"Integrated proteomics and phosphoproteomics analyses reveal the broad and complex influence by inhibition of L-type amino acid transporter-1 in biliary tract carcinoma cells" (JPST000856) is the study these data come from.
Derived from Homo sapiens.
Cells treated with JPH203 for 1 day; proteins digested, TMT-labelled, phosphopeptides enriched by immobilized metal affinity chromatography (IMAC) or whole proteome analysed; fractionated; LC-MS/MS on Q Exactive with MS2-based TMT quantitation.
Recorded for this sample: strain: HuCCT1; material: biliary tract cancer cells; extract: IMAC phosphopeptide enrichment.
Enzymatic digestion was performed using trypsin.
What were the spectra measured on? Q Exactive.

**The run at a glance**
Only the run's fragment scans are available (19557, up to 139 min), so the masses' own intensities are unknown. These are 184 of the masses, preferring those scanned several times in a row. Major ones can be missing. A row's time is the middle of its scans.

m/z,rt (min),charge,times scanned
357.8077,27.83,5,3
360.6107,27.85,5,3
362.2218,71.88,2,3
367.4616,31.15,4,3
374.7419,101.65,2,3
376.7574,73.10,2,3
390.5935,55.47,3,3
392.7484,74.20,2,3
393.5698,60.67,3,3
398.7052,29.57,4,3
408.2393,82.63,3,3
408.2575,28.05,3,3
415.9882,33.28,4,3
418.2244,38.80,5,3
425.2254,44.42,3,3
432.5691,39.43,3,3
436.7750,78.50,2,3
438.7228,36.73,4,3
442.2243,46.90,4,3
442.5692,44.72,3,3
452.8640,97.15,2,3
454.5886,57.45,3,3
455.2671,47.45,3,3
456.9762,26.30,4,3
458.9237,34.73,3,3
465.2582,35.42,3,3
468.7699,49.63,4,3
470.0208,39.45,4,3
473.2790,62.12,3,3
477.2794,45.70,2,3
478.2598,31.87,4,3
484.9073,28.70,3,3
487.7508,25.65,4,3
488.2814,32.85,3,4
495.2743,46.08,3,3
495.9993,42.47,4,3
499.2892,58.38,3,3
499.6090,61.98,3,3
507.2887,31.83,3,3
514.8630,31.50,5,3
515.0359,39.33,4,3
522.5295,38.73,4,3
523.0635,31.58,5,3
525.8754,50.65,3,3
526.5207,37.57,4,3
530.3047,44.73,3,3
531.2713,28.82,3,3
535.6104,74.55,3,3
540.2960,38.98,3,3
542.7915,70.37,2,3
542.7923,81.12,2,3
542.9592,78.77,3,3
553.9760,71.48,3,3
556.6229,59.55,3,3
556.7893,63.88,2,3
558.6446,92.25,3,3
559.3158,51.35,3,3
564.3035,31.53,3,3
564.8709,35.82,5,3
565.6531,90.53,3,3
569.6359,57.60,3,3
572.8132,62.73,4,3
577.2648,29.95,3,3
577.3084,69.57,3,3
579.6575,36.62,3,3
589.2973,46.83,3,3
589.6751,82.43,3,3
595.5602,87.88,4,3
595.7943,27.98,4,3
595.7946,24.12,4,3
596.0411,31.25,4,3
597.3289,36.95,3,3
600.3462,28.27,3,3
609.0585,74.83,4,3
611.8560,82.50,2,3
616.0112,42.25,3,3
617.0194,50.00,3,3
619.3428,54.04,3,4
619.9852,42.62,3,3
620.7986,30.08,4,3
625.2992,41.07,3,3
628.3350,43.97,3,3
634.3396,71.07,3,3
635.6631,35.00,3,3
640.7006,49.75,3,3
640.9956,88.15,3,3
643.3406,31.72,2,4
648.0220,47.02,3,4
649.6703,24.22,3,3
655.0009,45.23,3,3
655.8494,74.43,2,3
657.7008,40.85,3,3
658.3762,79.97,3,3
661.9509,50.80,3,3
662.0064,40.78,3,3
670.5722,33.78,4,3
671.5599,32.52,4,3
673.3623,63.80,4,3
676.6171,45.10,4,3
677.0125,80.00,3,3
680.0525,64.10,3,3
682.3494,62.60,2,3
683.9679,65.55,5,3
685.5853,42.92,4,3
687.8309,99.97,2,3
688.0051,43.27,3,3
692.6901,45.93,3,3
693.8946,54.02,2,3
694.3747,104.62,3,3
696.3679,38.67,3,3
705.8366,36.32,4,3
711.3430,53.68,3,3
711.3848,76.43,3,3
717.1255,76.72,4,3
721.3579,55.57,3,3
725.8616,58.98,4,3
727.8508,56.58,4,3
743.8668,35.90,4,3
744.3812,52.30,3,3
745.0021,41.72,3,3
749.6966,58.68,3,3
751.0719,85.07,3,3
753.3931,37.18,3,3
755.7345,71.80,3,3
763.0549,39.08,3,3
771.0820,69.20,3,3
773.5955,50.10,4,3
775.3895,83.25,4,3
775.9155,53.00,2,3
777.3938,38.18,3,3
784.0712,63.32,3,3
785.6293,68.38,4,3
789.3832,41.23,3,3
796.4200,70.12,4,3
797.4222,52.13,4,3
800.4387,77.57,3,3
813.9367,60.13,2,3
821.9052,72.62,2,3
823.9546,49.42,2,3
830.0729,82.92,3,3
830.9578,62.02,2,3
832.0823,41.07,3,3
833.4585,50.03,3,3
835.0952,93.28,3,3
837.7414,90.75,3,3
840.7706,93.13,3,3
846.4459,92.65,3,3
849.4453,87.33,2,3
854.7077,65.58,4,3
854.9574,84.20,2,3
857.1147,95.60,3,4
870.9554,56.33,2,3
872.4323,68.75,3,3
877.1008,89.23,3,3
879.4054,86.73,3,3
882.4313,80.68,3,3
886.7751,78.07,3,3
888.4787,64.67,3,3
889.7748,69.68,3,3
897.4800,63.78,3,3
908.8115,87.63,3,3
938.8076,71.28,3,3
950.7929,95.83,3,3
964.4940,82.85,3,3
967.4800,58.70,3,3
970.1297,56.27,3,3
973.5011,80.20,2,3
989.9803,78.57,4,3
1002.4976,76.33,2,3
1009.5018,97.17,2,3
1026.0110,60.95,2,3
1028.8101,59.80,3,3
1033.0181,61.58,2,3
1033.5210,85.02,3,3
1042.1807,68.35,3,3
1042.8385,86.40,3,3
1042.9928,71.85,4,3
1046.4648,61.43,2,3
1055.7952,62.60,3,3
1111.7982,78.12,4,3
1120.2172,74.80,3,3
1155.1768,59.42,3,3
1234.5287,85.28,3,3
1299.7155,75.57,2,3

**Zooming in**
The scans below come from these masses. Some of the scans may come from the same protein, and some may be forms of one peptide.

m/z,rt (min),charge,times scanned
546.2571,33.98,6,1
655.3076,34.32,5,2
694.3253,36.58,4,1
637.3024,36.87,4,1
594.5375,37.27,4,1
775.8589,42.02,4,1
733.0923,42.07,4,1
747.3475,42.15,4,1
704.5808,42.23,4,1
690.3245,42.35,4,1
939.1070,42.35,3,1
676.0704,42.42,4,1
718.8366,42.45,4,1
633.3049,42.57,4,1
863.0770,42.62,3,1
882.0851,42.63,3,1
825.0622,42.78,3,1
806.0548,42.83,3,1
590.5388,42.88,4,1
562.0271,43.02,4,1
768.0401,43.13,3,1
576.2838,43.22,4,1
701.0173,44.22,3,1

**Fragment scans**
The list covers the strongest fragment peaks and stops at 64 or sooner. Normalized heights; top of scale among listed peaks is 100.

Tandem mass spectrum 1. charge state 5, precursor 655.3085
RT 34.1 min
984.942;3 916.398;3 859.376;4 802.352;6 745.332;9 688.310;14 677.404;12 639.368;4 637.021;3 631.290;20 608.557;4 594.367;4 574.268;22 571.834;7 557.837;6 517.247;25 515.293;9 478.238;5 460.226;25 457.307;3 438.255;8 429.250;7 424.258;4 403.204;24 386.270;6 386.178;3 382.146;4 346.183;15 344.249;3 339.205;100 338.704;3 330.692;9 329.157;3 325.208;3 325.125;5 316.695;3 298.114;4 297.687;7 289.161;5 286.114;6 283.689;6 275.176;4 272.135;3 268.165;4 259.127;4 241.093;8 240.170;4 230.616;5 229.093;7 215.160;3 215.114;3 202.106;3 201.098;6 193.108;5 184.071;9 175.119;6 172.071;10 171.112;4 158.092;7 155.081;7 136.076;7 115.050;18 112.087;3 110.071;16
Peptide: [TMT6plex]-RAHT[Phospho]PTPGIYM[Oxidation]GRPTHSGGGGGGGGGGGGGGGGR (prob. 0.95)
Source protein: Transformer-2 protein homolog alpha (TRA2A, Q13595)
Identified fragments: Imm-H 110.07; Imm-R-NH3 112.09; internal GG 115.05; Imm-Y 136.08; internal PG 155.08; y1-NH3 158.09; internal GI 171.11; internal GGG 172.07; y1 175.12; y5²⁺ 202.11; y2-NH3 215.11; internal GGGG 229.09; y6²⁺ 230.62; y7²⁺ 259.13; internal PGI 268.17; y3-NH3 272.14; y3 289.16; b3²⁺ 297.69; y4-NH3 329.16; b4-H3PO4²⁺ 339.21; y4 346.18; y5-NH3 386.18; b1 386.27; y5 403.20; b6-H3PO4²⁺ 438.26; b2 457.31; y6 460.23; b6-H2O²⁺ 478.24; b8-H3PO4²⁺ 515.29; y7 517.25; b9-H3PO4²⁺ 571.83; y8 574.27; b3 594.37; y9 631.29; b4-H3PO4 677.40; y10 688.31; y11 745.33; y12 802.35; y13 859.38; y14 916.40

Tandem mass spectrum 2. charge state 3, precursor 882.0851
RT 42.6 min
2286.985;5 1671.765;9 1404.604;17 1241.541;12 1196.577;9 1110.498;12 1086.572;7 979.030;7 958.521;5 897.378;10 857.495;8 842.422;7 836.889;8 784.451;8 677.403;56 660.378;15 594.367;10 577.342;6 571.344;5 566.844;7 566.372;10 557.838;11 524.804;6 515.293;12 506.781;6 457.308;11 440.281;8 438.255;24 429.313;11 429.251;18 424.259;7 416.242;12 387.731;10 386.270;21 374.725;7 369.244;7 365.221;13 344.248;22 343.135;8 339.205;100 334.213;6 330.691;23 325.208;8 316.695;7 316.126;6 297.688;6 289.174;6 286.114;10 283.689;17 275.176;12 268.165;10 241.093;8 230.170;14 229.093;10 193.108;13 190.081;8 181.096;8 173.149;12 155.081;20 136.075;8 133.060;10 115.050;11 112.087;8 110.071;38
Compared with scan 1, the neutral mass is about 628.27 Da lighter. The peaks in common include scan 1's b1, b2, b3 and b3²⁺.
Peptide: [TMT6plex]-RAHT[Phospho]PTPGIYMGRPTHSGGGGGGGG (prob. 0.99)
Source protein: Transformer-2 protein homolog alpha (TRA2A, Q13595)
Identified fragments: Imm-H 110.07; Imm-R-NH3 112.09; y2-H2O 115.05; y2 133.06; Imm-Y 136.08; internal PG 155.08; y3 190.08; y4-H2O 229.09; intact tag 230.17; internal PGI 268.17; b3-NH3²⁺ 289.17; b3²⁺ 297.69; b4-H3PO4²⁺ 339.21; b1 386.27; b5-H3PO4²⁺ 387.73; a2 429.31; b6-H3PO4²⁺ 438.26; b2-NH3 440.28; b2 457.31; b8-H3PO4²⁺ 515.29; a3 566.37; b3-NH3 577.34; b3 594.37; b4-H3PO4 677.40; y12 897.38; y14 1110.50; y15 1241.54; y16 1404.60; y19 1671.77

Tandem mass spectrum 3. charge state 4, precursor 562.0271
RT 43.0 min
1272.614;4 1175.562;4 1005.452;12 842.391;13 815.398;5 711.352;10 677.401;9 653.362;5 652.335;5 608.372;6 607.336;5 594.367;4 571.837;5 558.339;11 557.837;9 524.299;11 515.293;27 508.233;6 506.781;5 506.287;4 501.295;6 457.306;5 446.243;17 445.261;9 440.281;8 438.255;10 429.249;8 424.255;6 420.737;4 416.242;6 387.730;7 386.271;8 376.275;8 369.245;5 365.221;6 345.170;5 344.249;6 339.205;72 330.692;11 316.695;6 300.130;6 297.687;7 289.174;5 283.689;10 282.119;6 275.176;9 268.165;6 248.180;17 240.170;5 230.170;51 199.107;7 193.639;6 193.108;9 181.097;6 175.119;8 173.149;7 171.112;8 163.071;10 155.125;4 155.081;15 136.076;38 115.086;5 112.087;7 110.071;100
Against scan 2, this peptide measures about 399.15 Da lighter. Recurring here: that scan's b1, b2, b3 and b3²⁺. Moved by the same mass: scan 2's y14 to 711.35 (y7 here), y15 to 842.39 (y8 here), y16 to 1005.45 (y9 here), y19 to 1272.61 (y12 here).
Peptide: [TMT6plex]-RAHT[Phospho]PTPGIYMGRPTHSG (prob. 0.99)
Source protein: Transformer-2 protein homolog alpha (TRA2A, Q13595)
Identified fragments: Imm-H 110.07; Imm-R-NH3 112.09; Imm-Y 136.08; internal PG 155.08; y2 163.07; internal GI 171.11; internal PT-H2O 181.10; b1²⁺ 193.64; internal PT 199.11; intact tag 230.17; internal PGI 268.17; y3-H2O 282.12; b3-NH3²⁺ 289.17; b3²⁺ 297.69; y3 300.13; b4-H3PO4²⁺ 339.21; internal MGR 345.17; b1 386.27; b5-H3PO4²⁺ 387.73; b6-H3PO4²⁺ 438.26; b2-NH3 440.28; b2 457.31; internal YMGR 508.23; b8-H3PO4²⁺ 515.29; b9-H3PO4²⁺ 571.84; b3 594.37; b10-H3PO4²⁺ 653.36; b4-H3PO4 677.40; y7 711.35; y8 842.39; y9 1005.45; y11 1175.56; y12 1272.61

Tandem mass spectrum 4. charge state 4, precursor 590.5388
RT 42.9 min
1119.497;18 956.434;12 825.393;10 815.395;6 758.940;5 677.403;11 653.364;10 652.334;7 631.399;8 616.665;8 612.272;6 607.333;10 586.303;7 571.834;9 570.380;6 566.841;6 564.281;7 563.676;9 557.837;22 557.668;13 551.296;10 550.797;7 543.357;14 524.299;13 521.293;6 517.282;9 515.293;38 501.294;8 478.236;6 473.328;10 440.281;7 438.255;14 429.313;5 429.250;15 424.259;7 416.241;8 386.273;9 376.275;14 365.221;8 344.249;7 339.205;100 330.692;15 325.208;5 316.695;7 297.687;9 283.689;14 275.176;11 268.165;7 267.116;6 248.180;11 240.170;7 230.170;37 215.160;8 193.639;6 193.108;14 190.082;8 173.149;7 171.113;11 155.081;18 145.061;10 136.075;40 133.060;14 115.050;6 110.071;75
Compared with scan 3, the neutral mass is about 114.05 Da heavier. The peaks in common include that scan's b1, b1²⁺ and b3²⁺. Moved by the same mass: scan 3's y7 to 825.39 (y9 here), y8 to 956.43 (y10 here), y9 to 1119.50 (y11 here).
Peptide: [TMT6plex]-RAHT[Phospho]PTPGIYMGRPTHSGGG (prob. 0.98)
Source protein: Transformer-2 protein homolog alpha (TRA2A, Q13595)
Identified fragments: Imm-H 110.07; y2-H2O 115.05; y2 133.06; Imm-Y 136.08; internal SG 145.06; internal PG 155.08; internal GI 171.11; y3 190.08; b1²⁺ 193.64; intact tag 230.17; internal PGI 268.17; b3²⁺ 297.69; b4-H3PO4²⁺ 339.21; b1 386.27; a2 429.31; b6-H3PO4²⁺ 438.26; b2-NH3 440.28; b6-H2O²⁺ 478.24; b8-H3PO4²⁺ 515.29; b8²⁺ 564.28; b9-H3PO4²⁺ 571.83; y7 612.27; b10-H3PO4²⁺ 653.36; b4-H3PO4 677.40; y9 825.39; y10 956.43; y11 1119.50

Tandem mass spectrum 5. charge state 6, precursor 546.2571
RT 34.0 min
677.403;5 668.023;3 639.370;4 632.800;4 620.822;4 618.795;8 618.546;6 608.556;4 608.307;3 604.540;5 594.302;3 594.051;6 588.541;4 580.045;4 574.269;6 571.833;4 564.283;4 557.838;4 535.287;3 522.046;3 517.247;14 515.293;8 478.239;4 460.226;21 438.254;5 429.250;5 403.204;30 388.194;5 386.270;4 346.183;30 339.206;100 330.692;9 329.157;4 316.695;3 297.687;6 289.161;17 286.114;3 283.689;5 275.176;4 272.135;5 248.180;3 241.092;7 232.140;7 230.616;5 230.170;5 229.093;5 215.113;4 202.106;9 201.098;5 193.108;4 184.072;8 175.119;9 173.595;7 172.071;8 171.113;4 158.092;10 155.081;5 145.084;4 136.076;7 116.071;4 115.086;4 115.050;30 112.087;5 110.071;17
Same neutral mass as scan 1, in a different charge state and at about the same time. Recurring here: that scan's y3, y4, y5, y5²⁺, y6, y6²⁺, y7 and y8.
Peptide: [TMT6plex]-RAHT[Phospho]PTPGIYM[Oxidation]GRPTHSGGGGGGGGGGGGGGGGR (prob. 0.85) or anything else (prob. 0.15)
Source protein: Transformer-2 protein homolog alpha (TRA2A, Q13595)
Identified fragments: Imm-H 110.07; Imm-R-NH3 112.09; internal GG 115.05; Imm-Y 136.08; y3²⁺ 145.08; internal PG 155.08; y1-NH3 158.09; internal GI 171.11; internal GGG 172.07; y4²⁺ 173.60; y1 175.12; y5²⁺ 202.11; y2-NH3 215.11; internal GGGG 229.09; intact tag 230.17; y6²⁺ 230.62; y2 232.14; y3-NH3 272.14; y3 289.16; b3²⁺ 297.69; y4-NH3 329.16; b4-H3PO4²⁺ 339.21; y4 346.18; b1 386.27; b4²⁺ 388.19; y5 403.20; b6-H3PO4²⁺ 438.25; y6 460.23; b6-H2O²⁺ 478.24; b8-H3PO4²⁺ 515.29; y7 517.25; b8²⁺ 564.28; b9-H3PO4²⁺ 571.83; y8 574.27; b9²⁺ 620.82; b4-H3PO4 677.40

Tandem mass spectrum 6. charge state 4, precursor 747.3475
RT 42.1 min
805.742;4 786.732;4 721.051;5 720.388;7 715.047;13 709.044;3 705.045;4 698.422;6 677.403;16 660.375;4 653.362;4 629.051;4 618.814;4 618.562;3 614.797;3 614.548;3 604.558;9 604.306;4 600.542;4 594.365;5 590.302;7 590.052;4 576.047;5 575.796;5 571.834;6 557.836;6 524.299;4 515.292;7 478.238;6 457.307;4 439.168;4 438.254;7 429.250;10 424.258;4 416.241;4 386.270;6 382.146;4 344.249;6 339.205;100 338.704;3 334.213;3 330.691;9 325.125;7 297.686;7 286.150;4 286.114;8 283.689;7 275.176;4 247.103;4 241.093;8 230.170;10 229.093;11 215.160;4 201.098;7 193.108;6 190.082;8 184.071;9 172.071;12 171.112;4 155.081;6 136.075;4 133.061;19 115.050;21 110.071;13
Relative to scan 2, the neutral mass is about 342.13 Da heavier. Recurring here: that scan's b1, b2, b3, b3²⁺, y2 and y3.
Peptide: [TMT6plex]-RAHT[Phospho]PTPGIYMGRPTHSGGGGGGGGGGGGGG (prob. 0.85) or anything else (prob. 0.15)
Source protein: Transformer-2 protein homolog alpha (TRA2A, Q13595)
Identified fragments: Imm-H 110.07; y2-H2O 115.05; y2 133.06; Imm-Y 136.08; internal PG 155.08; internal GI 171.11; y3-H2O 172.07; y3 190.08; y4-H2O 229.09; intact tag 230.17; y4 247.10; b3²⁺ 297.69; b4-H3PO4²⁺ 339.21; b1 386.27; b6-H3PO4²⁺ 438.25; b2 457.31; b6-H2O²⁺ 478.24; b8-H3PO4²⁺ 515.29; b9-H3PO4²⁺ 571.83; b3 594.37; b10-H3PO4²⁺ 653.36; b4-H3PO4 677.40

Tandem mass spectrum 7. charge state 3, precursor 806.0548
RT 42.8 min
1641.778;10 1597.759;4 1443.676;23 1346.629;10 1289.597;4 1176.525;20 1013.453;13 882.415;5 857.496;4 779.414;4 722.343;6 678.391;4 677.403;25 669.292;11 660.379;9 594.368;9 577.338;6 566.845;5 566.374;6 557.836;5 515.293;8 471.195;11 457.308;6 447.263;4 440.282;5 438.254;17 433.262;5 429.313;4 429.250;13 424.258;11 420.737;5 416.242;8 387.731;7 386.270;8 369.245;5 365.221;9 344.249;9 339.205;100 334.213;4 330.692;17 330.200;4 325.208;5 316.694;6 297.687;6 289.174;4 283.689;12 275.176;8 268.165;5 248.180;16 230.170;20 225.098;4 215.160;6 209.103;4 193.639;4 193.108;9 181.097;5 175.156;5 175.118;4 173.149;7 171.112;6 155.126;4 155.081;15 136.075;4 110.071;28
Against scan 4, the neutral mass is about 57.02 Da heavier. Recurring here: scan 4's b1, b1²⁺ and b3²⁺. Shifted by that mass: scan 4's y7 to 669.29 (y8 here), y9 to 882.42 (y10 here), y10 to 1013.45 (y11 here), y11 to 1176.53 (y12 here).
Peptide: [TMT6plex]-RAHT[Phospho]PTPGIYMGRPTHSGGGG (prob. 0.99)
Source protein: Transformer-2 protein homolog alpha (TRA2A, Q13595)
Identified fragments: Imm-H 110.07; Imm-Y 136.08; internal PG 155.08; internal GI 171.11; b1²⁺ 193.64; internal AH 209.10; internal HS 225.10; intact tag 230.17; internal PGI 268.17; b3-NH3²⁺ 289.17; b3²⁺ 297.69; b4-H3PO4²⁺ 339.21; b1 386.27; b5-H3PO4²⁺ 387.73; a2 429.31; b6-H3PO4²⁺ 438.25; b2-NH3 440.28; b2 457.31; y6 471.20; b8-H3PO4²⁺ 515.29; a3 566.37; b3-NH3 577.34; b3 594.37; y8 669.29; b4-H3PO4 677.40; y15²⁺ 722.34; y10 882.42; y11 1013.45; y12 1176.53; y13 1289.60; y14 1346.63; y15 1443.68; y17 1641.78

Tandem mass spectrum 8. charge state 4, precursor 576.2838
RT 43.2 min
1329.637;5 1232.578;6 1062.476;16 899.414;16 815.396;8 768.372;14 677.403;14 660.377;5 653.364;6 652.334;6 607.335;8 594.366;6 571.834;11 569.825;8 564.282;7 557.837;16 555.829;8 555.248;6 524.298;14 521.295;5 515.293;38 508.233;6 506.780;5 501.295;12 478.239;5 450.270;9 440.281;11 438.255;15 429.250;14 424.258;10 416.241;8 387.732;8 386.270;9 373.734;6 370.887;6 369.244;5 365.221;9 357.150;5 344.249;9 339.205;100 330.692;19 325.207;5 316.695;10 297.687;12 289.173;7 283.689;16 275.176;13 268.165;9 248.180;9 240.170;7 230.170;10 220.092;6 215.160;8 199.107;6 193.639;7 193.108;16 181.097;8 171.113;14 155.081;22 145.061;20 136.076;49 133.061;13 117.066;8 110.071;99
Against scan 4, this peptide measures about 57.02 Da lighter. The peaks in common include scan 4's b1, b1²⁺, b3²⁺, b8²⁺ and y2. Moved by the same mass: that scan's y7 to 555.25 (y6 here), y9 to 768.37 (y8 here), y10 to 899.41 (y9 here), y11 to 1062.48 (y10 here).
Peptide: [TMT6plex]-RAHT[Phospho]PTPGIYMGRPTHSGG (prob. 0.99)
Source protein: Transformer-2 protein homolog alpha (TRA2A, Q13595)
Identified fragments: Imm-H 110.07; internal SG-CO 117.07; y2 133.06; Imm-Y 136.08; internal SG 145.06; internal PG 155.08; internal GI 171.11; internal PT-H2O 181.10; b1²⁺ 193.64; internal PT 199.11; y3 220.09; intact tag 230.17; internal PGI 268.17; b3-NH3²⁺ 289.17; b3²⁺ 297.69; b4-H3PO4²⁺ 339.21; y4 357.15; b1 386.27; b5-H3PO4²⁺ 387.73; b6-H3PO4²⁺ 438.26; b2-NH3 440.28; b6-H2O²⁺ 478.24; internal YMGR 508.23; b8-H3PO4²⁺ 515.29; y6 555.25; b8²⁺ 564.28; b9-H3PO4²⁺ 571.83; b3 594.37; b10-H3PO4²⁺ 653.36; b4-H3PO4 677.40; y8 768.37; y9 899.41; y10 1062.48; y12 1232.58; y13 1329.64

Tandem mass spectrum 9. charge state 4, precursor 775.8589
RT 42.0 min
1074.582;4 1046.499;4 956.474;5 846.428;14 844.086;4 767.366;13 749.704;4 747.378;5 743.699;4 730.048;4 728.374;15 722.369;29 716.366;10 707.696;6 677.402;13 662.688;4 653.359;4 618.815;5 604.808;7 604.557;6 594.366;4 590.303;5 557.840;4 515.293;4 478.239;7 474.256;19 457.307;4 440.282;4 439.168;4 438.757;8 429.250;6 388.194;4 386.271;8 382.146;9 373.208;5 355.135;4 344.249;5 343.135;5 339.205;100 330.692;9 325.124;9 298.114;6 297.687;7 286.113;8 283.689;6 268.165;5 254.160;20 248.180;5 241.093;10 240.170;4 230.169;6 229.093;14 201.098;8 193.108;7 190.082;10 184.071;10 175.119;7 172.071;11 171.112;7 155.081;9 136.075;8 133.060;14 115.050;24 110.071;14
Relative to scan 6, this peptide measures about 114.05 Da heavier. Shared peaks include scan 6's b1, b2, b3, b3²⁺, y2 and y3.
Peptide: [TMT6plex]-RAHT[Phospho]PTPGIYMGRPTHSGGGGGGGGGGGGGGGG (prob. 0.90)
Source protein: Transformer-2 protein homolog alpha (TRA2A, Q13595)
Identified fragments: Imm-H 110.07; y2-H2O 115.05; y2 133.06; Imm-Y 136.08; y3-H2O 172.07; y3 190.08; y4-H2O 229.09; intact tag 230.17; internal PGI 268.17; b3²⁺ 297.69; b4-H3PO4²⁺ 339.21; b1 386.27; b4²⁺ 388.19; b2-NH3 440.28; b2 457.31; b6-H2O²⁺ 478.24; b8-H3PO4²⁺ 515.29; b3 594.37; b10-H3PO4²⁺ 653.36; b4-H3PO4 677.40

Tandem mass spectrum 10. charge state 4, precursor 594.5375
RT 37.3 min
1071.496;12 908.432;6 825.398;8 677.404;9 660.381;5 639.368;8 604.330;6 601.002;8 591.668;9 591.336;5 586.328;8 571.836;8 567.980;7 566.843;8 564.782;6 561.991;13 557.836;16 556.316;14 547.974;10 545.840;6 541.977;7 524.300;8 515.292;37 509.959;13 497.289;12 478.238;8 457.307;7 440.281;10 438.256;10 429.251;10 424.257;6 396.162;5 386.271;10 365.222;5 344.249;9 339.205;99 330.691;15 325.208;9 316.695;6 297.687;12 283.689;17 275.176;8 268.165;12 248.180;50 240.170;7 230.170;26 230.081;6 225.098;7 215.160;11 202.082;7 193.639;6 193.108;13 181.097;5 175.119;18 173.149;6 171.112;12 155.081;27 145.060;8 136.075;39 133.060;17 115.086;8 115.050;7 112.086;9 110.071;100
Peptide: [TMT6plex]-RAHT[Phospho]PTPGIYM[Oxidation]GRPTHSGGG (prob. 0.45) or anything else (prob. 0.55)
Source protein: Transformer-2 protein homolog alpha (TRA2A, Q13595), if the peptide is right
Identified fragments: Imm-H 110.07; Imm-R-NH3 112.09; y2-H2O 115.05; y2 133.06; Imm-Y 136.08; internal SG 145.06; internal PG 155.08; internal GI 171.11; b1²⁺ 193.64; internal SGG 202.08; internal HS 225.10; intact tag 230.17; internal PGI 268.17; b3²⁺ 297.69; b4-H3PO4²⁺ 339.21; b1 386.27; y5-H2O 396.16; b6-H3PO4²⁺ 438.26; b2-NH3 440.28; b2 457.31; b6-H2O²⁺ 478.24; b8-H3PO4²⁺ 515.29; b9-H3PO4²⁺ 571.84; b4-H3PO4 677.40; y9 825.40; y10-CH4SO 908.43; y11-CH4SO 1071.50

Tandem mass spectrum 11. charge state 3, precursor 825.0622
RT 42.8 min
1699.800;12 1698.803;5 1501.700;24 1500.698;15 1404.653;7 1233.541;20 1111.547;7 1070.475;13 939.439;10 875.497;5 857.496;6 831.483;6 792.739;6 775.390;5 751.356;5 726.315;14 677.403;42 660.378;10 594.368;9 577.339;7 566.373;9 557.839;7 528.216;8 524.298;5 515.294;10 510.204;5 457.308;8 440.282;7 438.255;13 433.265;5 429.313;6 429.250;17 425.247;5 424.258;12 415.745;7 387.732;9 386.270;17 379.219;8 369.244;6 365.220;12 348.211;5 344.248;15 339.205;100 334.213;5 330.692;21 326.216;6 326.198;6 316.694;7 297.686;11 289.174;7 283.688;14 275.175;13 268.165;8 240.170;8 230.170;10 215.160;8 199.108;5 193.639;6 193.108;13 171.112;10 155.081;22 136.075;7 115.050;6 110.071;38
Compared with scan 7, this peptide measures about 57.02 Da heavier. Recurring here: scan 7's b1, b1²⁺, b2, b3 and b3²⁺. Shifted by that mass: that scan's y6 to 528.22 (y7 here), y8 to 726.32 (y9 here), y10 to 939.44 (y11 here), y11 to 1070.48 (y12 here), y12 to 1233.54 (y13 here).
Peptide: [TMT6plex]-RAHT[Phospho]PTPGIYMGRPTHSGGGGG (prob. 0.99)
Source protein: Transformer-2 protein homolog alpha (TRA2A, Q13595)
Identified fragments: Imm-H 110.07; y2-H2O 115.05; Imm-Y 136.08; internal PG 155.08; internal GI 171.11; b1²⁺ 193.64; internal PT 199.11; intact tag 230.17; internal PGI 268.17; b3-NH3²⁺ 289.17; b3²⁺ 297.69; b4-H3PO4²⁺ 339.21; b1 386.27; b5-H3PO4²⁺ 387.73; a2 429.31; b6-H3PO4²⁺ 438.26; b2-NH3 440.28; b2 457.31; y7-H2O 510.20; b8-H3PO4²⁺ 515.29; y7 528.22; a3 566.37; b3-NH3 577.34; b3 594.37; b4-H3PO4 677.40; y9 726.32; b6-H3PO4 875.50; y11 939.44; y12 1070.48; y13 1233.54; y16 1500.70; y16 M+1 1501.70; y18 1698.80

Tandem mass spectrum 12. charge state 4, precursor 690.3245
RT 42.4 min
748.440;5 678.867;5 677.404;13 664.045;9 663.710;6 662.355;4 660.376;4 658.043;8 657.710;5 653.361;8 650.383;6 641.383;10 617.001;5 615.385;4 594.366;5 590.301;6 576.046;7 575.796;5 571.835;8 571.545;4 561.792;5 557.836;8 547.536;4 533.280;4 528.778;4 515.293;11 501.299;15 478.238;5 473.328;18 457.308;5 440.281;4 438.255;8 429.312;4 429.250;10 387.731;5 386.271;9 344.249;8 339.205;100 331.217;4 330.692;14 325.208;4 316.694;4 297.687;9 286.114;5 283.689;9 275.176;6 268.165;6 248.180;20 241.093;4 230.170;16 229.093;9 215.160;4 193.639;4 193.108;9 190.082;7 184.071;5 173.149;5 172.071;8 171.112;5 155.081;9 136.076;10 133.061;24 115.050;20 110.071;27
Peptide: [TMT6plex]-RAHT[Phospho]PTPGIYMGRPTHSGGGGGGGGGG (prob. 0.50) or anything else (prob. 0.50)
Source protein: Transformer-2 protein homolog alpha (TRA2A, Q13595), if the peptide is right
Identified fragments: Imm-H 110.07; y2-H2O 115.05; y2 133.06; Imm-Y 136.08; internal PG 155.08; internal GI 171.11; y3-H2O 172.07; y3 190.08; b1²⁺ 193.64; y4-H2O 229.09; intact tag 230.17; internal PGI 268.17; b3²⁺ 297.69; b4-H3PO4²⁺ 339.21; b1 386.27; b5-H3PO4²⁺ 387.73; a2 429.31; b6-H3PO4²⁺ 438.26; b2-NH3 440.28; b2 457.31; b6-H2O²⁺ 478.24; b8-H3PO4²⁺ 515.29; b9-H3PO4²⁺ 571.84; b3 594.37; b10-H3PO4²⁺ 653.36; b4-H3PO4 677.40

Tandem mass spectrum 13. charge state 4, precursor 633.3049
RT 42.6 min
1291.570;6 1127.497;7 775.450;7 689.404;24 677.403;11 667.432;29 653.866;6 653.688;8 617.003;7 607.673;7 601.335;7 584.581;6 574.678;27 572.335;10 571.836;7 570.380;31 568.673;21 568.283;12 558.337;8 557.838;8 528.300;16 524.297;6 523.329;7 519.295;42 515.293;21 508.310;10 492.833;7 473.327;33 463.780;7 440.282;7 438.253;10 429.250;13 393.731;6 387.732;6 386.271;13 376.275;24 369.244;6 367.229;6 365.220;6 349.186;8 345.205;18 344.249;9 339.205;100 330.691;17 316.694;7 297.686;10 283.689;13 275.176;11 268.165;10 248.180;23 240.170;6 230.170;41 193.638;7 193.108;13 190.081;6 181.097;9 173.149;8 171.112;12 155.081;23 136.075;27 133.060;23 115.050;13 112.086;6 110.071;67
Compared with scan 11, the neutral mass is about 57.03 Da heavier. The peaks in common include that scan's b1, b1²⁺ and b3²⁺. Shifted by that mass: that scan's y12 to 1127.50 (y13 here).
Peptide: [TMT6plex]-RAHT[Phospho]PTPGIYMGRPTHSGGGGGG (prob. 0.65) or anything else (prob. 0.35)
Source protein: Transformer-2 protein homolog alpha (TRA2A, Q13595), if the peptide is right
Identified fragments: Imm-H 110.07; Imm-R-NH3 112.09; y2-H2O 115.05; y2 133.06; Imm-Y 136.08; y3 190.08; b1²⁺ 193.64; intact tag 230.17; internal PGI 268.17; b3²⁺ 297.69; b4-H3PO4²⁺ 339.21; b1 386.27; b5-H3PO4²⁺ 387.73; b6-H3PO4²⁺ 438.25; b2-NH3 440.28; b8-H3PO4²⁺ 515.29; b9-H3PO4²⁺ 571.84; b9-H3PO4²⁺ M+1 572.34; b4-H3PO4 677.40; y13 1127.50

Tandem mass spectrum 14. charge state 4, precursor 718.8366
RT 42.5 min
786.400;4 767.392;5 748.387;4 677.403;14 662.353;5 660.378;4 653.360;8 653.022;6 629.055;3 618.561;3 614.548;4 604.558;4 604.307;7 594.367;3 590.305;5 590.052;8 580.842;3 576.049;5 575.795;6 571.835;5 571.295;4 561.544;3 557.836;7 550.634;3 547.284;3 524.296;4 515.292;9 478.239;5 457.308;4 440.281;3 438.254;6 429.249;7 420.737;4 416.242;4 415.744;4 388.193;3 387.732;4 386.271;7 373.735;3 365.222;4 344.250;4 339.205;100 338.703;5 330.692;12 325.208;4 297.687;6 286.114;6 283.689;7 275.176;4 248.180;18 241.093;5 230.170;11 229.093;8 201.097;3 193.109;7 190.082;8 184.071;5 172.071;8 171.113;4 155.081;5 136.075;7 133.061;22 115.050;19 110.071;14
Relative to scan 6, this peptide measures about 114.04 Da lighter. Shared peaks include that scan's b1, b2, b3, b3²⁺, y2 and y3.
Peptide: [TMT6plex]-RAHT[Phospho]PTPGIYMGRPTHSGGGGGGGGGGGG (prob. 0.85) or anything else (prob. 0.15)
Source protein: Transformer-2 protein homolog alpha (TRA2A, Q13595)
Identified fragments: Imm-H 110.07; y2-H2O 115.05; y2 133.06; Imm-Y 136.08; internal PG 155.08; internal GI 171.11; y3-H2O 172.07; y3 190.08; y4-H2O 229.09; intact tag 230.17; b3²⁺ 297.69; b4-H3PO4²⁺ 339.21; b1 386.27; b5-H3PO4²⁺ 387.73; b4²⁺ 388.19; b6-H3PO4²⁺ 438.25; b2-NH3 440.28; b2 457.31; b6-H2O²⁺ 478.24; b8-H3PO4²⁺ 515.29; b9-H3PO4²⁺ 571.84; b3 594.37; b10-H3PO4²⁺ 653.36; b4-H3PO4 677.40

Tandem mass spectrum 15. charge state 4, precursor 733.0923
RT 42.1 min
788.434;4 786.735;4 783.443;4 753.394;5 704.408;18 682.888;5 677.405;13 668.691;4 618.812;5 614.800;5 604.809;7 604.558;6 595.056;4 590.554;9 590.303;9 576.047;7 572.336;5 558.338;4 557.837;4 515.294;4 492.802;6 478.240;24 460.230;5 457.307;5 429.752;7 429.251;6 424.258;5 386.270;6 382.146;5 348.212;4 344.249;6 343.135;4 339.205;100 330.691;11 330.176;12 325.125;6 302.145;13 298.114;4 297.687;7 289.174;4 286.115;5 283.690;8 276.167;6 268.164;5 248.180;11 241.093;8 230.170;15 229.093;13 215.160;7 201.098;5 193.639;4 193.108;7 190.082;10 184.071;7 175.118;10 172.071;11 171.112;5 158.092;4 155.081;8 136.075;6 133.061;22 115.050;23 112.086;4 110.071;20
Compared with scan 6, this peptide measures about 57.02 Da lighter. The peaks in common include that scan's b1, b2, b3²⁺, y2 and y3.
Peptide: [TMT6plex]-RAHT[Phospho]PTPGIYMGRPTHSGGGGGGGGGGGGG (prob. 0.55) or anything else (prob. 0.45)
Source protein: Transformer-2 protein homolog alpha (TRA2A, Q13595), if the peptide is right
Identified fragments: Imm-H 110.07; Imm-R-NH3 112.09; y2-H2O 115.05; y2 133.06; Imm-Y 136.08; y3-H2O 172.07; y3 190.08; b1²⁺ 193.64; y4-H2O 229.09; intact tag 230.17; internal PGI 268.16; b3-NH3²⁺ 289.17; b3²⁺ 297.69; b4-H3PO4²⁺ 339.21; b1 386.27; b2 457.31; b6-H2O²⁺ 478.24; b8-H3PO4²⁺ 515.29; b4-H3PO4 677.41

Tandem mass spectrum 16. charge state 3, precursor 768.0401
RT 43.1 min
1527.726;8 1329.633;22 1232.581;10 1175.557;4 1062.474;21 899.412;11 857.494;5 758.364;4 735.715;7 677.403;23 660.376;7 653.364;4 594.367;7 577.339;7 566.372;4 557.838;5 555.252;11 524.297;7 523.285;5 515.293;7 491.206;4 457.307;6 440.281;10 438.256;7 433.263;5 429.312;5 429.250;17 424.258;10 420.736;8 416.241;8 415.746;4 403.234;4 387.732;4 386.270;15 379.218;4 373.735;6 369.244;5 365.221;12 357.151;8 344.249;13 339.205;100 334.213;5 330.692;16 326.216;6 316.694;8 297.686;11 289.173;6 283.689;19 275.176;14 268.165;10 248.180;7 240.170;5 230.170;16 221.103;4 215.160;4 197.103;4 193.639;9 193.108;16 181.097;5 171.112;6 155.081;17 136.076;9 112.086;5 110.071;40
The same neutral mass as scan 8, in a different charge state and at about the same time. Shared peaks include that scan's b3, b3²⁺, y4, y6, y9, y10, y12 and y13.
Peptide: [TMT6plex]-RAHT[Phospho]PTPGIYMGRPTHSGG (prob. 0.99)
Source protein: Transformer-2 protein homolog alpha (TRA2A, Q13595)
Identified fragments: Imm-H 110.07; Imm-R-NH3 112.09; Imm-Y 136.08; internal PG 155.08; internal GI 171.11; b1²⁺ 193.64; intact tag 230.17; internal PGI 268.17; b3-NH3²⁺ 289.17; b3²⁺ 297.69; b4-H3PO4²⁺ 339.21; y4 357.15; b1 386.27; b5-H3PO4²⁺ 387.73; a2 429.31; b6-H3PO4²⁺ 438.26; b2-NH3 440.28; b2 457.31; b8-H3PO4²⁺ 515.29; y6 555.25; a3 566.37; b3-NH3 577.34; b3 594.37; b10-H3PO4²⁺ 653.36; b4-H3PO4 677.40; y9 899.41; y10 1062.47; y11 1175.56; y12 1232.58; y13 1329.63; y15 1527.73

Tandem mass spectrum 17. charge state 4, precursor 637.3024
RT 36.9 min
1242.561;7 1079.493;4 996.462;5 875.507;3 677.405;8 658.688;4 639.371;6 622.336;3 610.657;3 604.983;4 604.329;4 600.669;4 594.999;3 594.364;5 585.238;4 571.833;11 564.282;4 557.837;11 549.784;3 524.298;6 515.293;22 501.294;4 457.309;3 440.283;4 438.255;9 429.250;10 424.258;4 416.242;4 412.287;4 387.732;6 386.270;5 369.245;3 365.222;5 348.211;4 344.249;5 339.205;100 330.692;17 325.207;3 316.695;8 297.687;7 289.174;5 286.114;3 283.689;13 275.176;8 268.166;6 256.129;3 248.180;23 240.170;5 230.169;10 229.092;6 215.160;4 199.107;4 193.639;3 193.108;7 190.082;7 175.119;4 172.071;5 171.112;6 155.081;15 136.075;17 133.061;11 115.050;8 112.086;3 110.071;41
Compared with scan 5, this peptide measures about 726.32 Da lighter. The peaks in common include that scan's b1, b3²⁺ and b8²⁺.
Peptide: [TMT6plex]-RAHT[Phospho]PTPGIYM[Oxidation]GRPTHSGGGGGG (prob. 0.90)
Source protein: Transformer-2 protein homolog alpha (TRA2A, Q13595)
Identified fragments: Imm-H 110.07; Imm-R-NH3 112.09; y2-H2O 115.05; y2 133.06; Imm-Y 136.08; internal PG 155.08; internal GI 171.11; y3-H2O 172.07; y3 190.08; b1²⁺ 193.64; internal PT 199.11; y4-H2O 229.09; intact tag 230.17; internal TPG 256.13; internal PGI 268.17; b3-NH3²⁺ 289.17; b3²⁺ 297.69; b4-H3PO4²⁺ 339.21; b1 386.27; b5-H3PO4²⁺ 387.73; b6-H3PO4²⁺ 438.26; b2-NH3 440.28; b2 457.31; b8-H3PO4²⁺ 515.29; b8²⁺ 564.28; b9-H3PO4²⁺ 571.83; y8 585.24; b3 594.36; b4-H3PO4 677.41; b6-H3PO4 875.51; y12 996.46; y13-CH4SO 1079.49; y14-CH4SO 1242.56

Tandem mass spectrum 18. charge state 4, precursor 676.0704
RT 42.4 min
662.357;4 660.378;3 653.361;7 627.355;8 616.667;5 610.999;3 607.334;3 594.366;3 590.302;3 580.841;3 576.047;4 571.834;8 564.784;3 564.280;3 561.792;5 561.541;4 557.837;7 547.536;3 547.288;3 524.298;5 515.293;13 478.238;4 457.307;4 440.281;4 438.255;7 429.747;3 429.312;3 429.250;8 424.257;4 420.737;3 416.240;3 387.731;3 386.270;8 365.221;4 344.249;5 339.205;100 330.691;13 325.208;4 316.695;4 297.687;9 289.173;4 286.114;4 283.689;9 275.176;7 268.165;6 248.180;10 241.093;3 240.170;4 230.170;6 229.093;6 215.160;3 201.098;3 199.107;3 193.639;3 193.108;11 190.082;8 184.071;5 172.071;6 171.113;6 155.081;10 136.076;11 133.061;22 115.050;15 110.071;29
Relative to scan 2, the neutral mass is about 57.02 Da heavier. Recurring here: scan 2's b1, b2, b3, b3²⁺, y2 and y3.
Peptide: [TMT6plex]-RAHT[Phospho]PTPGIYMGRPTHSGGGGGGGGG (prob. 0.60) or anything else (prob. 0.40)
Source protein: Transformer-2 protein homolog alpha (TRA2A, Q13595), if the peptide is right
Identified fragments: Imm-H 110.07; y2-H2O 115.05; y2 133.06; Imm-Y 136.08; internal PG 155.08; internal GI 171.11; y3-H2O 172.07; y3 190.08; b1²⁺ 193.64; internal PT 199.11; y4-H2O 229.09; intact tag 230.17; internal PGI 268.17; b3-NH3²⁺ 289.17; b3²⁺ 297.69; b4-H3PO4²⁺ 339.21; b1 386.27; b5-H3PO4²⁺ 387.73; a2 429.31; b6-H3PO4²⁺ 438.26; b2-NH3 440.28; b2 457.31; b6-H2O²⁺ 478.24; b8-H3PO4²⁺ 515.29; b8²⁺ 564.28; b8²⁺ M+1 564.78; b9-H3PO4²⁺ 571.83; b3 594.37; b10-H3PO4²⁺ 653.36

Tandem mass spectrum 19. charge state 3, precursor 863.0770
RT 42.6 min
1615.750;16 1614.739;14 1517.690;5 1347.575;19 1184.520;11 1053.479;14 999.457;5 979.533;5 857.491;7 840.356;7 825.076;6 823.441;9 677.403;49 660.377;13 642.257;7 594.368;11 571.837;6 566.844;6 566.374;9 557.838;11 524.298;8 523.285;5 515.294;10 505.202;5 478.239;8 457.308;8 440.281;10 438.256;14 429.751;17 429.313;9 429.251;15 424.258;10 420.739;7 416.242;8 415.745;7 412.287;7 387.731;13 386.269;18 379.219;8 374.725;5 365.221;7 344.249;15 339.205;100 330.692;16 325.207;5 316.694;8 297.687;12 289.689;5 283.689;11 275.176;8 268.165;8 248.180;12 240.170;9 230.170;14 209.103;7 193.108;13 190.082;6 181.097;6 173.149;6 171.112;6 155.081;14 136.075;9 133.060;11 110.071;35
Relative to scan 2, the neutral mass is about 57.02 Da lighter. Recurring here: that scan's b1, b2, b3, b3²⁺, y2 and y3. Shifted by that mass: scan 2's y12 to 840.36 (y11 here), y14 to 1053.48 (y13 here), y15 to 1184.52 (y14 here), y16 to 1347.58 (y15 here), y19 to 1614.74 (y18 here).
Peptide: [TMT6plex]-RAHT[Phospho]PTPGIYMGRPTHSGGGGGGG (prob. 0.99)
Source protein: Transformer-2 protein homolog alpha (TRA2A, Q13595)
Identified fragments: Imm-H 110.07; y2 133.06; Imm-Y 136.08; internal PG 155.08; internal GI 171.11; y3 190.08; internal AH 209.10; intact tag 230.17; internal PGI 268.17; b3²⁺ 297.69; b4-H3PO4²⁺ 339.21; b1 386.27; b5-H3PO4²⁺ 387.73; a2 429.31; b6-H3PO4²⁺ 438.26; b2-NH3 440.28; b2 457.31; b6-H2O²⁺ 478.24; y8 505.20; b8-H3PO4²⁺ 515.29; a3 566.37; b9-H3PO4²⁺ 571.84; b3 594.37; y9 642.26; b4-H3PO4 677.40; y11 840.36; y13 1053.48; y14 1184.52; y15 1347.58; y17 1517.69; y18 1614.74; y18 M+1 1615.75

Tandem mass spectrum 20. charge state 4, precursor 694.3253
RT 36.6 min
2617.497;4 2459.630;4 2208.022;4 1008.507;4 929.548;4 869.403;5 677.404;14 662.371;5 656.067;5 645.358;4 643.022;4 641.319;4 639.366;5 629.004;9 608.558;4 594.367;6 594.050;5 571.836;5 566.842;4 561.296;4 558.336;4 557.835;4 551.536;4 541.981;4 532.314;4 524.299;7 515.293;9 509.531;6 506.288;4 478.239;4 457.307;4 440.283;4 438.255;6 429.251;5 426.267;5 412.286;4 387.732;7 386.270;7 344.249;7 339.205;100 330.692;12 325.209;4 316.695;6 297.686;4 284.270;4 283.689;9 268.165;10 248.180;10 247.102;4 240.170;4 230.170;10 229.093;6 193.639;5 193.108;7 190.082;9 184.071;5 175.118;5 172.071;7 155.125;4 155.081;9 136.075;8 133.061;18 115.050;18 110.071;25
Compared with scan 17, this peptide measures about 228.09 Da heavier. Recurring here: scan 17's b1, b1²⁺, b2, b3, b3²⁺, y2 and y3.
Peptide: [TMT6plex]-RAHT[Phospho]PTPGIYM[Oxidation]GRPTHSGGGGGGGGGG (prob. 0.90)
Source protein: Transformer-2 protein homolog alpha (TRA2A, Q13595)
Identified fragments: Imm-H 110.07; y2-H2O 115.05; y2 133.06; Imm-Y 136.08; internal PG 155.08; y3-H2O 172.07; y3 190.08; b1²⁺ 193.64; y4-H2O 229.09; intact tag 230.17; y4 247.10; internal PGI 268.17; b3²⁺ 297.69; b4-H3PO4²⁺ 339.21; b1 386.27; b5-H3PO4²⁺ 387.73; b6-H3PO4²⁺ 438.26; b2-NH3 440.28; b2 457.31; b6-H2O²⁺ 478.24; b8-H3PO4²⁺ 515.29; b9-H3PO4²⁺ 571.84; b3 594.37; b4-H3PO4 677.40

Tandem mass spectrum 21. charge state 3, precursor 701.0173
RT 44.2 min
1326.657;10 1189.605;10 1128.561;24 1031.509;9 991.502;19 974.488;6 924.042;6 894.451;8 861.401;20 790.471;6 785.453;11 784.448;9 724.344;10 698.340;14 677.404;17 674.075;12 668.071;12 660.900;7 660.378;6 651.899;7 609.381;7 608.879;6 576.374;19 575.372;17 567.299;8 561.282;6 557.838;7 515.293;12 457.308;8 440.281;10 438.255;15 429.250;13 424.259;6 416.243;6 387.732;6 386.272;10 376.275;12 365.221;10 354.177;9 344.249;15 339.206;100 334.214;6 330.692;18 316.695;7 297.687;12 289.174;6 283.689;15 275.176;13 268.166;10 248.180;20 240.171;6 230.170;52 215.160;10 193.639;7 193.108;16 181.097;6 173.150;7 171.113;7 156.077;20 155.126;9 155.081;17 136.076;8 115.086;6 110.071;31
Compared with scan 3, the neutral mass is about 144.05 Da lighter. The peaks in common include that scan's b1, b1²⁺, b2 and b3²⁺. Shifted by that mass: scan 3's y3 to 156.08 (y1 here), y7 to 567.30 (y5 here), y8 to 698.34 (y6 here), y9 to 861.40 (y7 here), y11 to 1031.51 (y9 here).
Peptide: [TMT6plex]-RAHT[Phospho]PTPGIYMGRPTH (prob. 0.99)
Source protein: Transformer-2 protein homolog alpha (TRA2A, Q13595)
Identified fragments: Imm-H 110.07; Imm-Y 136.08; internal PG 155.08; y1 156.08; internal GI 171.11; b1²⁺ 193.64; intact tag 230.17; internal PGI 268.17; b3-NH3²⁺ 289.17; b3²⁺ 297.69; b4-H3PO4²⁺ 339.21; y3 354.18; b1 386.27; b5-H3PO4²⁺ 387.73; b6-H3PO4²⁺ 438.26; b2-NH3 440.28; b2 457.31; b8-H3PO4²⁺ 515.29; y5 567.30; b4-H3PO4 677.40; y6 698.34; y7 861.40; y8 974.49; y9 1031.51; y10 1128.56; y12 1326.66

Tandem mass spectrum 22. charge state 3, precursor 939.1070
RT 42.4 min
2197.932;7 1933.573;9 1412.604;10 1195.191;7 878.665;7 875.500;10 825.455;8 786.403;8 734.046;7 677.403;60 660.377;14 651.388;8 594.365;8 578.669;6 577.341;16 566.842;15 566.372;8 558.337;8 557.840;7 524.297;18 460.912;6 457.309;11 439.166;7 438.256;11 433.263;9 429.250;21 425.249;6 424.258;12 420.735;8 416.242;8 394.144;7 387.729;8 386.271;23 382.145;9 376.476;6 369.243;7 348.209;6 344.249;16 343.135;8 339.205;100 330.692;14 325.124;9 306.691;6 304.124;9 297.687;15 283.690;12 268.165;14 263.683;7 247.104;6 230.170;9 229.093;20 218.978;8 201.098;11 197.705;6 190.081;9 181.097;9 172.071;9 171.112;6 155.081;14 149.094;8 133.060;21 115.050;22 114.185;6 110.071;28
Relative to scan 14, the neutral mass is about 57.02 Da lighter. Recurring here: that scan's b1, b2, b3, b3²⁺, y2 and y3.
Peptide: [TMT6plex]-RAHT[Phospho]PTPGIYMGRPTHSGGGGGGGGGGG (prob. 0.90)
Source protein: Transformer-2 protein homolog alpha (TRA2A, Q13595)
Identified fragments: Imm-H 110.07; y2-H2O 115.05; y2 133.06; internal PG 155.08; internal GI 171.11; y3-H2O 172.07; y3 190.08; y4-H2O 229.09; intact tag 230.17; y4 247.10; internal PGI 268.17; b3²⁺ 297.69; y5 304.12; b4-H3PO4²⁺ 339.21; b1 386.27; b5-H3PO4²⁺ 387.73; b6-H3PO4²⁺ 438.26; b2 457.31; a3 566.37; b3-NH3 577.34; b3 594.37; b4-H3PO4 677.40; b6-H3PO4 875.50; y18 1412.60

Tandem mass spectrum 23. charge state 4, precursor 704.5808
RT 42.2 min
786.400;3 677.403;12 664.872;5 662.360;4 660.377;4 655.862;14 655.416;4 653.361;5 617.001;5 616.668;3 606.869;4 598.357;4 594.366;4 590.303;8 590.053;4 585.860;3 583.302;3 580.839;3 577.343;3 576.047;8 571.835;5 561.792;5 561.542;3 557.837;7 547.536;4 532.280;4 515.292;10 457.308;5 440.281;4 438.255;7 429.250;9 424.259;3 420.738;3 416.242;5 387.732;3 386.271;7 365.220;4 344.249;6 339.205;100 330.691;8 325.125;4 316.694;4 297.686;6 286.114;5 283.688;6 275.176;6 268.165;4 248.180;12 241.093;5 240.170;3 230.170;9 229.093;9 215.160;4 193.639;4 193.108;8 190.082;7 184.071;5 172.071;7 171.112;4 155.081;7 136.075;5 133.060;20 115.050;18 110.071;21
The same neutral mass as scan 22, at another charge and at about the same time. Shared peaks include scan 22's b1, b2, b3, b3²⁺, y2 and y3.
Peptide: [TMT6plex]-RAHT[Phospho]PTPGIYMGRPTHSGGGGGGGGGGG (prob. 0.75) or anything else (prob. 0.25)
Source protein: Transformer-2 protein homolog alpha (TRA2A, Q13595), if the peptide is right
Identified fragments: Imm-H 110.07; y2-H2O 115.05; y2 133.06; Imm-Y 136.08; internal PG 155.08; internal GI 171.11; y3-H2O 172.07; y3 190.08; b1²⁺ 193.64; y4-H2O 229.09; intact tag 230.17; internal PGI 268.17; b3²⁺ 297.69; b4-H3PO4²⁺ 339.21; b1 386.27; b5-H3PO4²⁺ 387.73; b6-H3PO4²⁺ 438.26; b2-NH3 440.28; b2 457.31; b8-H3PO4²⁺ 515.29; b9-H3PO4²⁺ 571.84; b3-NH3 577.34; b3 594.37; b10-H3PO4²⁺ 653.36; b4-H3PO4 677.40

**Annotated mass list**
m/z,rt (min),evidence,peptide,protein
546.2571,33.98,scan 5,[TMT6plex]-RAHT[Phospho]PTPGIYM[Oxidation]GRPTHSGGGGGGGGGGGGGGGGR,TRA2A
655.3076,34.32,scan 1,[TMT6plex]-RAHT[Phospho]PTPGIYM[Oxidation]GRPTHSGGGGGGGGGGGGGGGGR,TRA2A
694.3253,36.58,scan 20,[TMT6plex]-RAHT[Phospho]PTPGIYM[Oxidation]GRPTHSGGGGGGGGGG,TRA2A
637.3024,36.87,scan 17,[TMT6plex]-RAHT[Phospho]PTPGIYM[Oxidation]GRPTHSGGGGGG,TRA2A
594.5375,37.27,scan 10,[TMT6plex]-RAHT[Phospho]PTPGIYM[Oxidation]GRPTHSGGG (only a guess),"TRA2A, if the peptide is right"
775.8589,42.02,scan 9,[TMT6plex]-RAHT[Phospho]PTPGIYMGRPTHSGGGGGGGGGGGGGGGG,TRA2A
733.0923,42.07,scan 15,[TMT6plex]-RAHT[Phospho]PTPGIYMGRPTHSGGGGGGGGGGGGG (uncertain),"TRA2A, if the peptide is right"
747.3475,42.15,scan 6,[TMT6plex]-RAHT[Phospho]PTPGIYMGRPTHSGGGGGGGGGGGGGG,TRA2A
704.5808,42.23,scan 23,[TMT6plex]-RAHT[Phospho]PTPGIYMGRPTHSGGGGGGGGGGG (uncertain),"TRA2A, if the peptide is right"
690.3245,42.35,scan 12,[TMT6plex]-RAHT[Phospho]PTPGIYMGRPTHSGGGGGGGGGG (only a guess),"TRA2A, if the peptide is right"
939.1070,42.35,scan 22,[TMT6plex]-RAHT[Phospho]PTPGIYMGRPTHSGGGGGGGGGGG,TRA2A
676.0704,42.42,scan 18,[TMT6plex]-RAHT[Phospho]PTPGIYMGRPTHSGGGGGGGGG (uncertain),"TRA2A, if the peptide is right"
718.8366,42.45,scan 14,[TMT6plex]-RAHT[Phospho]PTPGIYMGRPTHSGGGGGGGGGGGG,TRA2A
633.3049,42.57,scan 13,[TMT6plex]-RAHT[Phospho]PTPGIYMGRPTHSGGGGGG (uncertain),"TRA2A, if the peptide is right"
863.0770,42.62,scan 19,[TMT6plex]-RAHT[Phospho]PTPGIYMGRPTHSGGGGGGG,TRA2A
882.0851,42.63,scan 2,[TMT6plex]-RAHT[Phospho]PTPGIYMGRPTHSGGGGGGGG,TRA2A
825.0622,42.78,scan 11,[TMT6plex]-RAHT[Phospho]PTPGIYMGRPTHSGGGGG,TRA2A
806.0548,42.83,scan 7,[TMT6plex]-RAHT[Phospho]PTPGIYMGRPTHSGGGG,TRA2A
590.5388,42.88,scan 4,[TMT6plex]-RAHT[Phospho]PTPGIYMGRPTHSGGG,TRA2A
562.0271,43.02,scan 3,[TMT6plex]-RAHT[Phospho]PTPGIYMGRPTHSG,TRA2A
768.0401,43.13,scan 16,[TMT6plex]-RAHT[Phospho]PTPGIYMGRPTHSGG,TRA2A
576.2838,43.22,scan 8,[TMT6plex]-RAHT[Phospho]PTPGIYMGRPTHSGG,TRA2A
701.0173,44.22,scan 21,[TMT6plex]-RAHT[Phospho]PTPGIYMGRPTH,TRA2A

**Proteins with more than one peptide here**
- Scans 1, 2, 3, 4, 5, 6, 7, 8, 9, 11, 14, 16, 17, 19, 20, 21 and 22: 15 peptides of Transformer-2 protein homolog alpha (TRA2A, Q13595). These scans cover residues 199-232 of its 282 residues. Scans 10, 12, 13, 15, 18 and 23 may belong here too.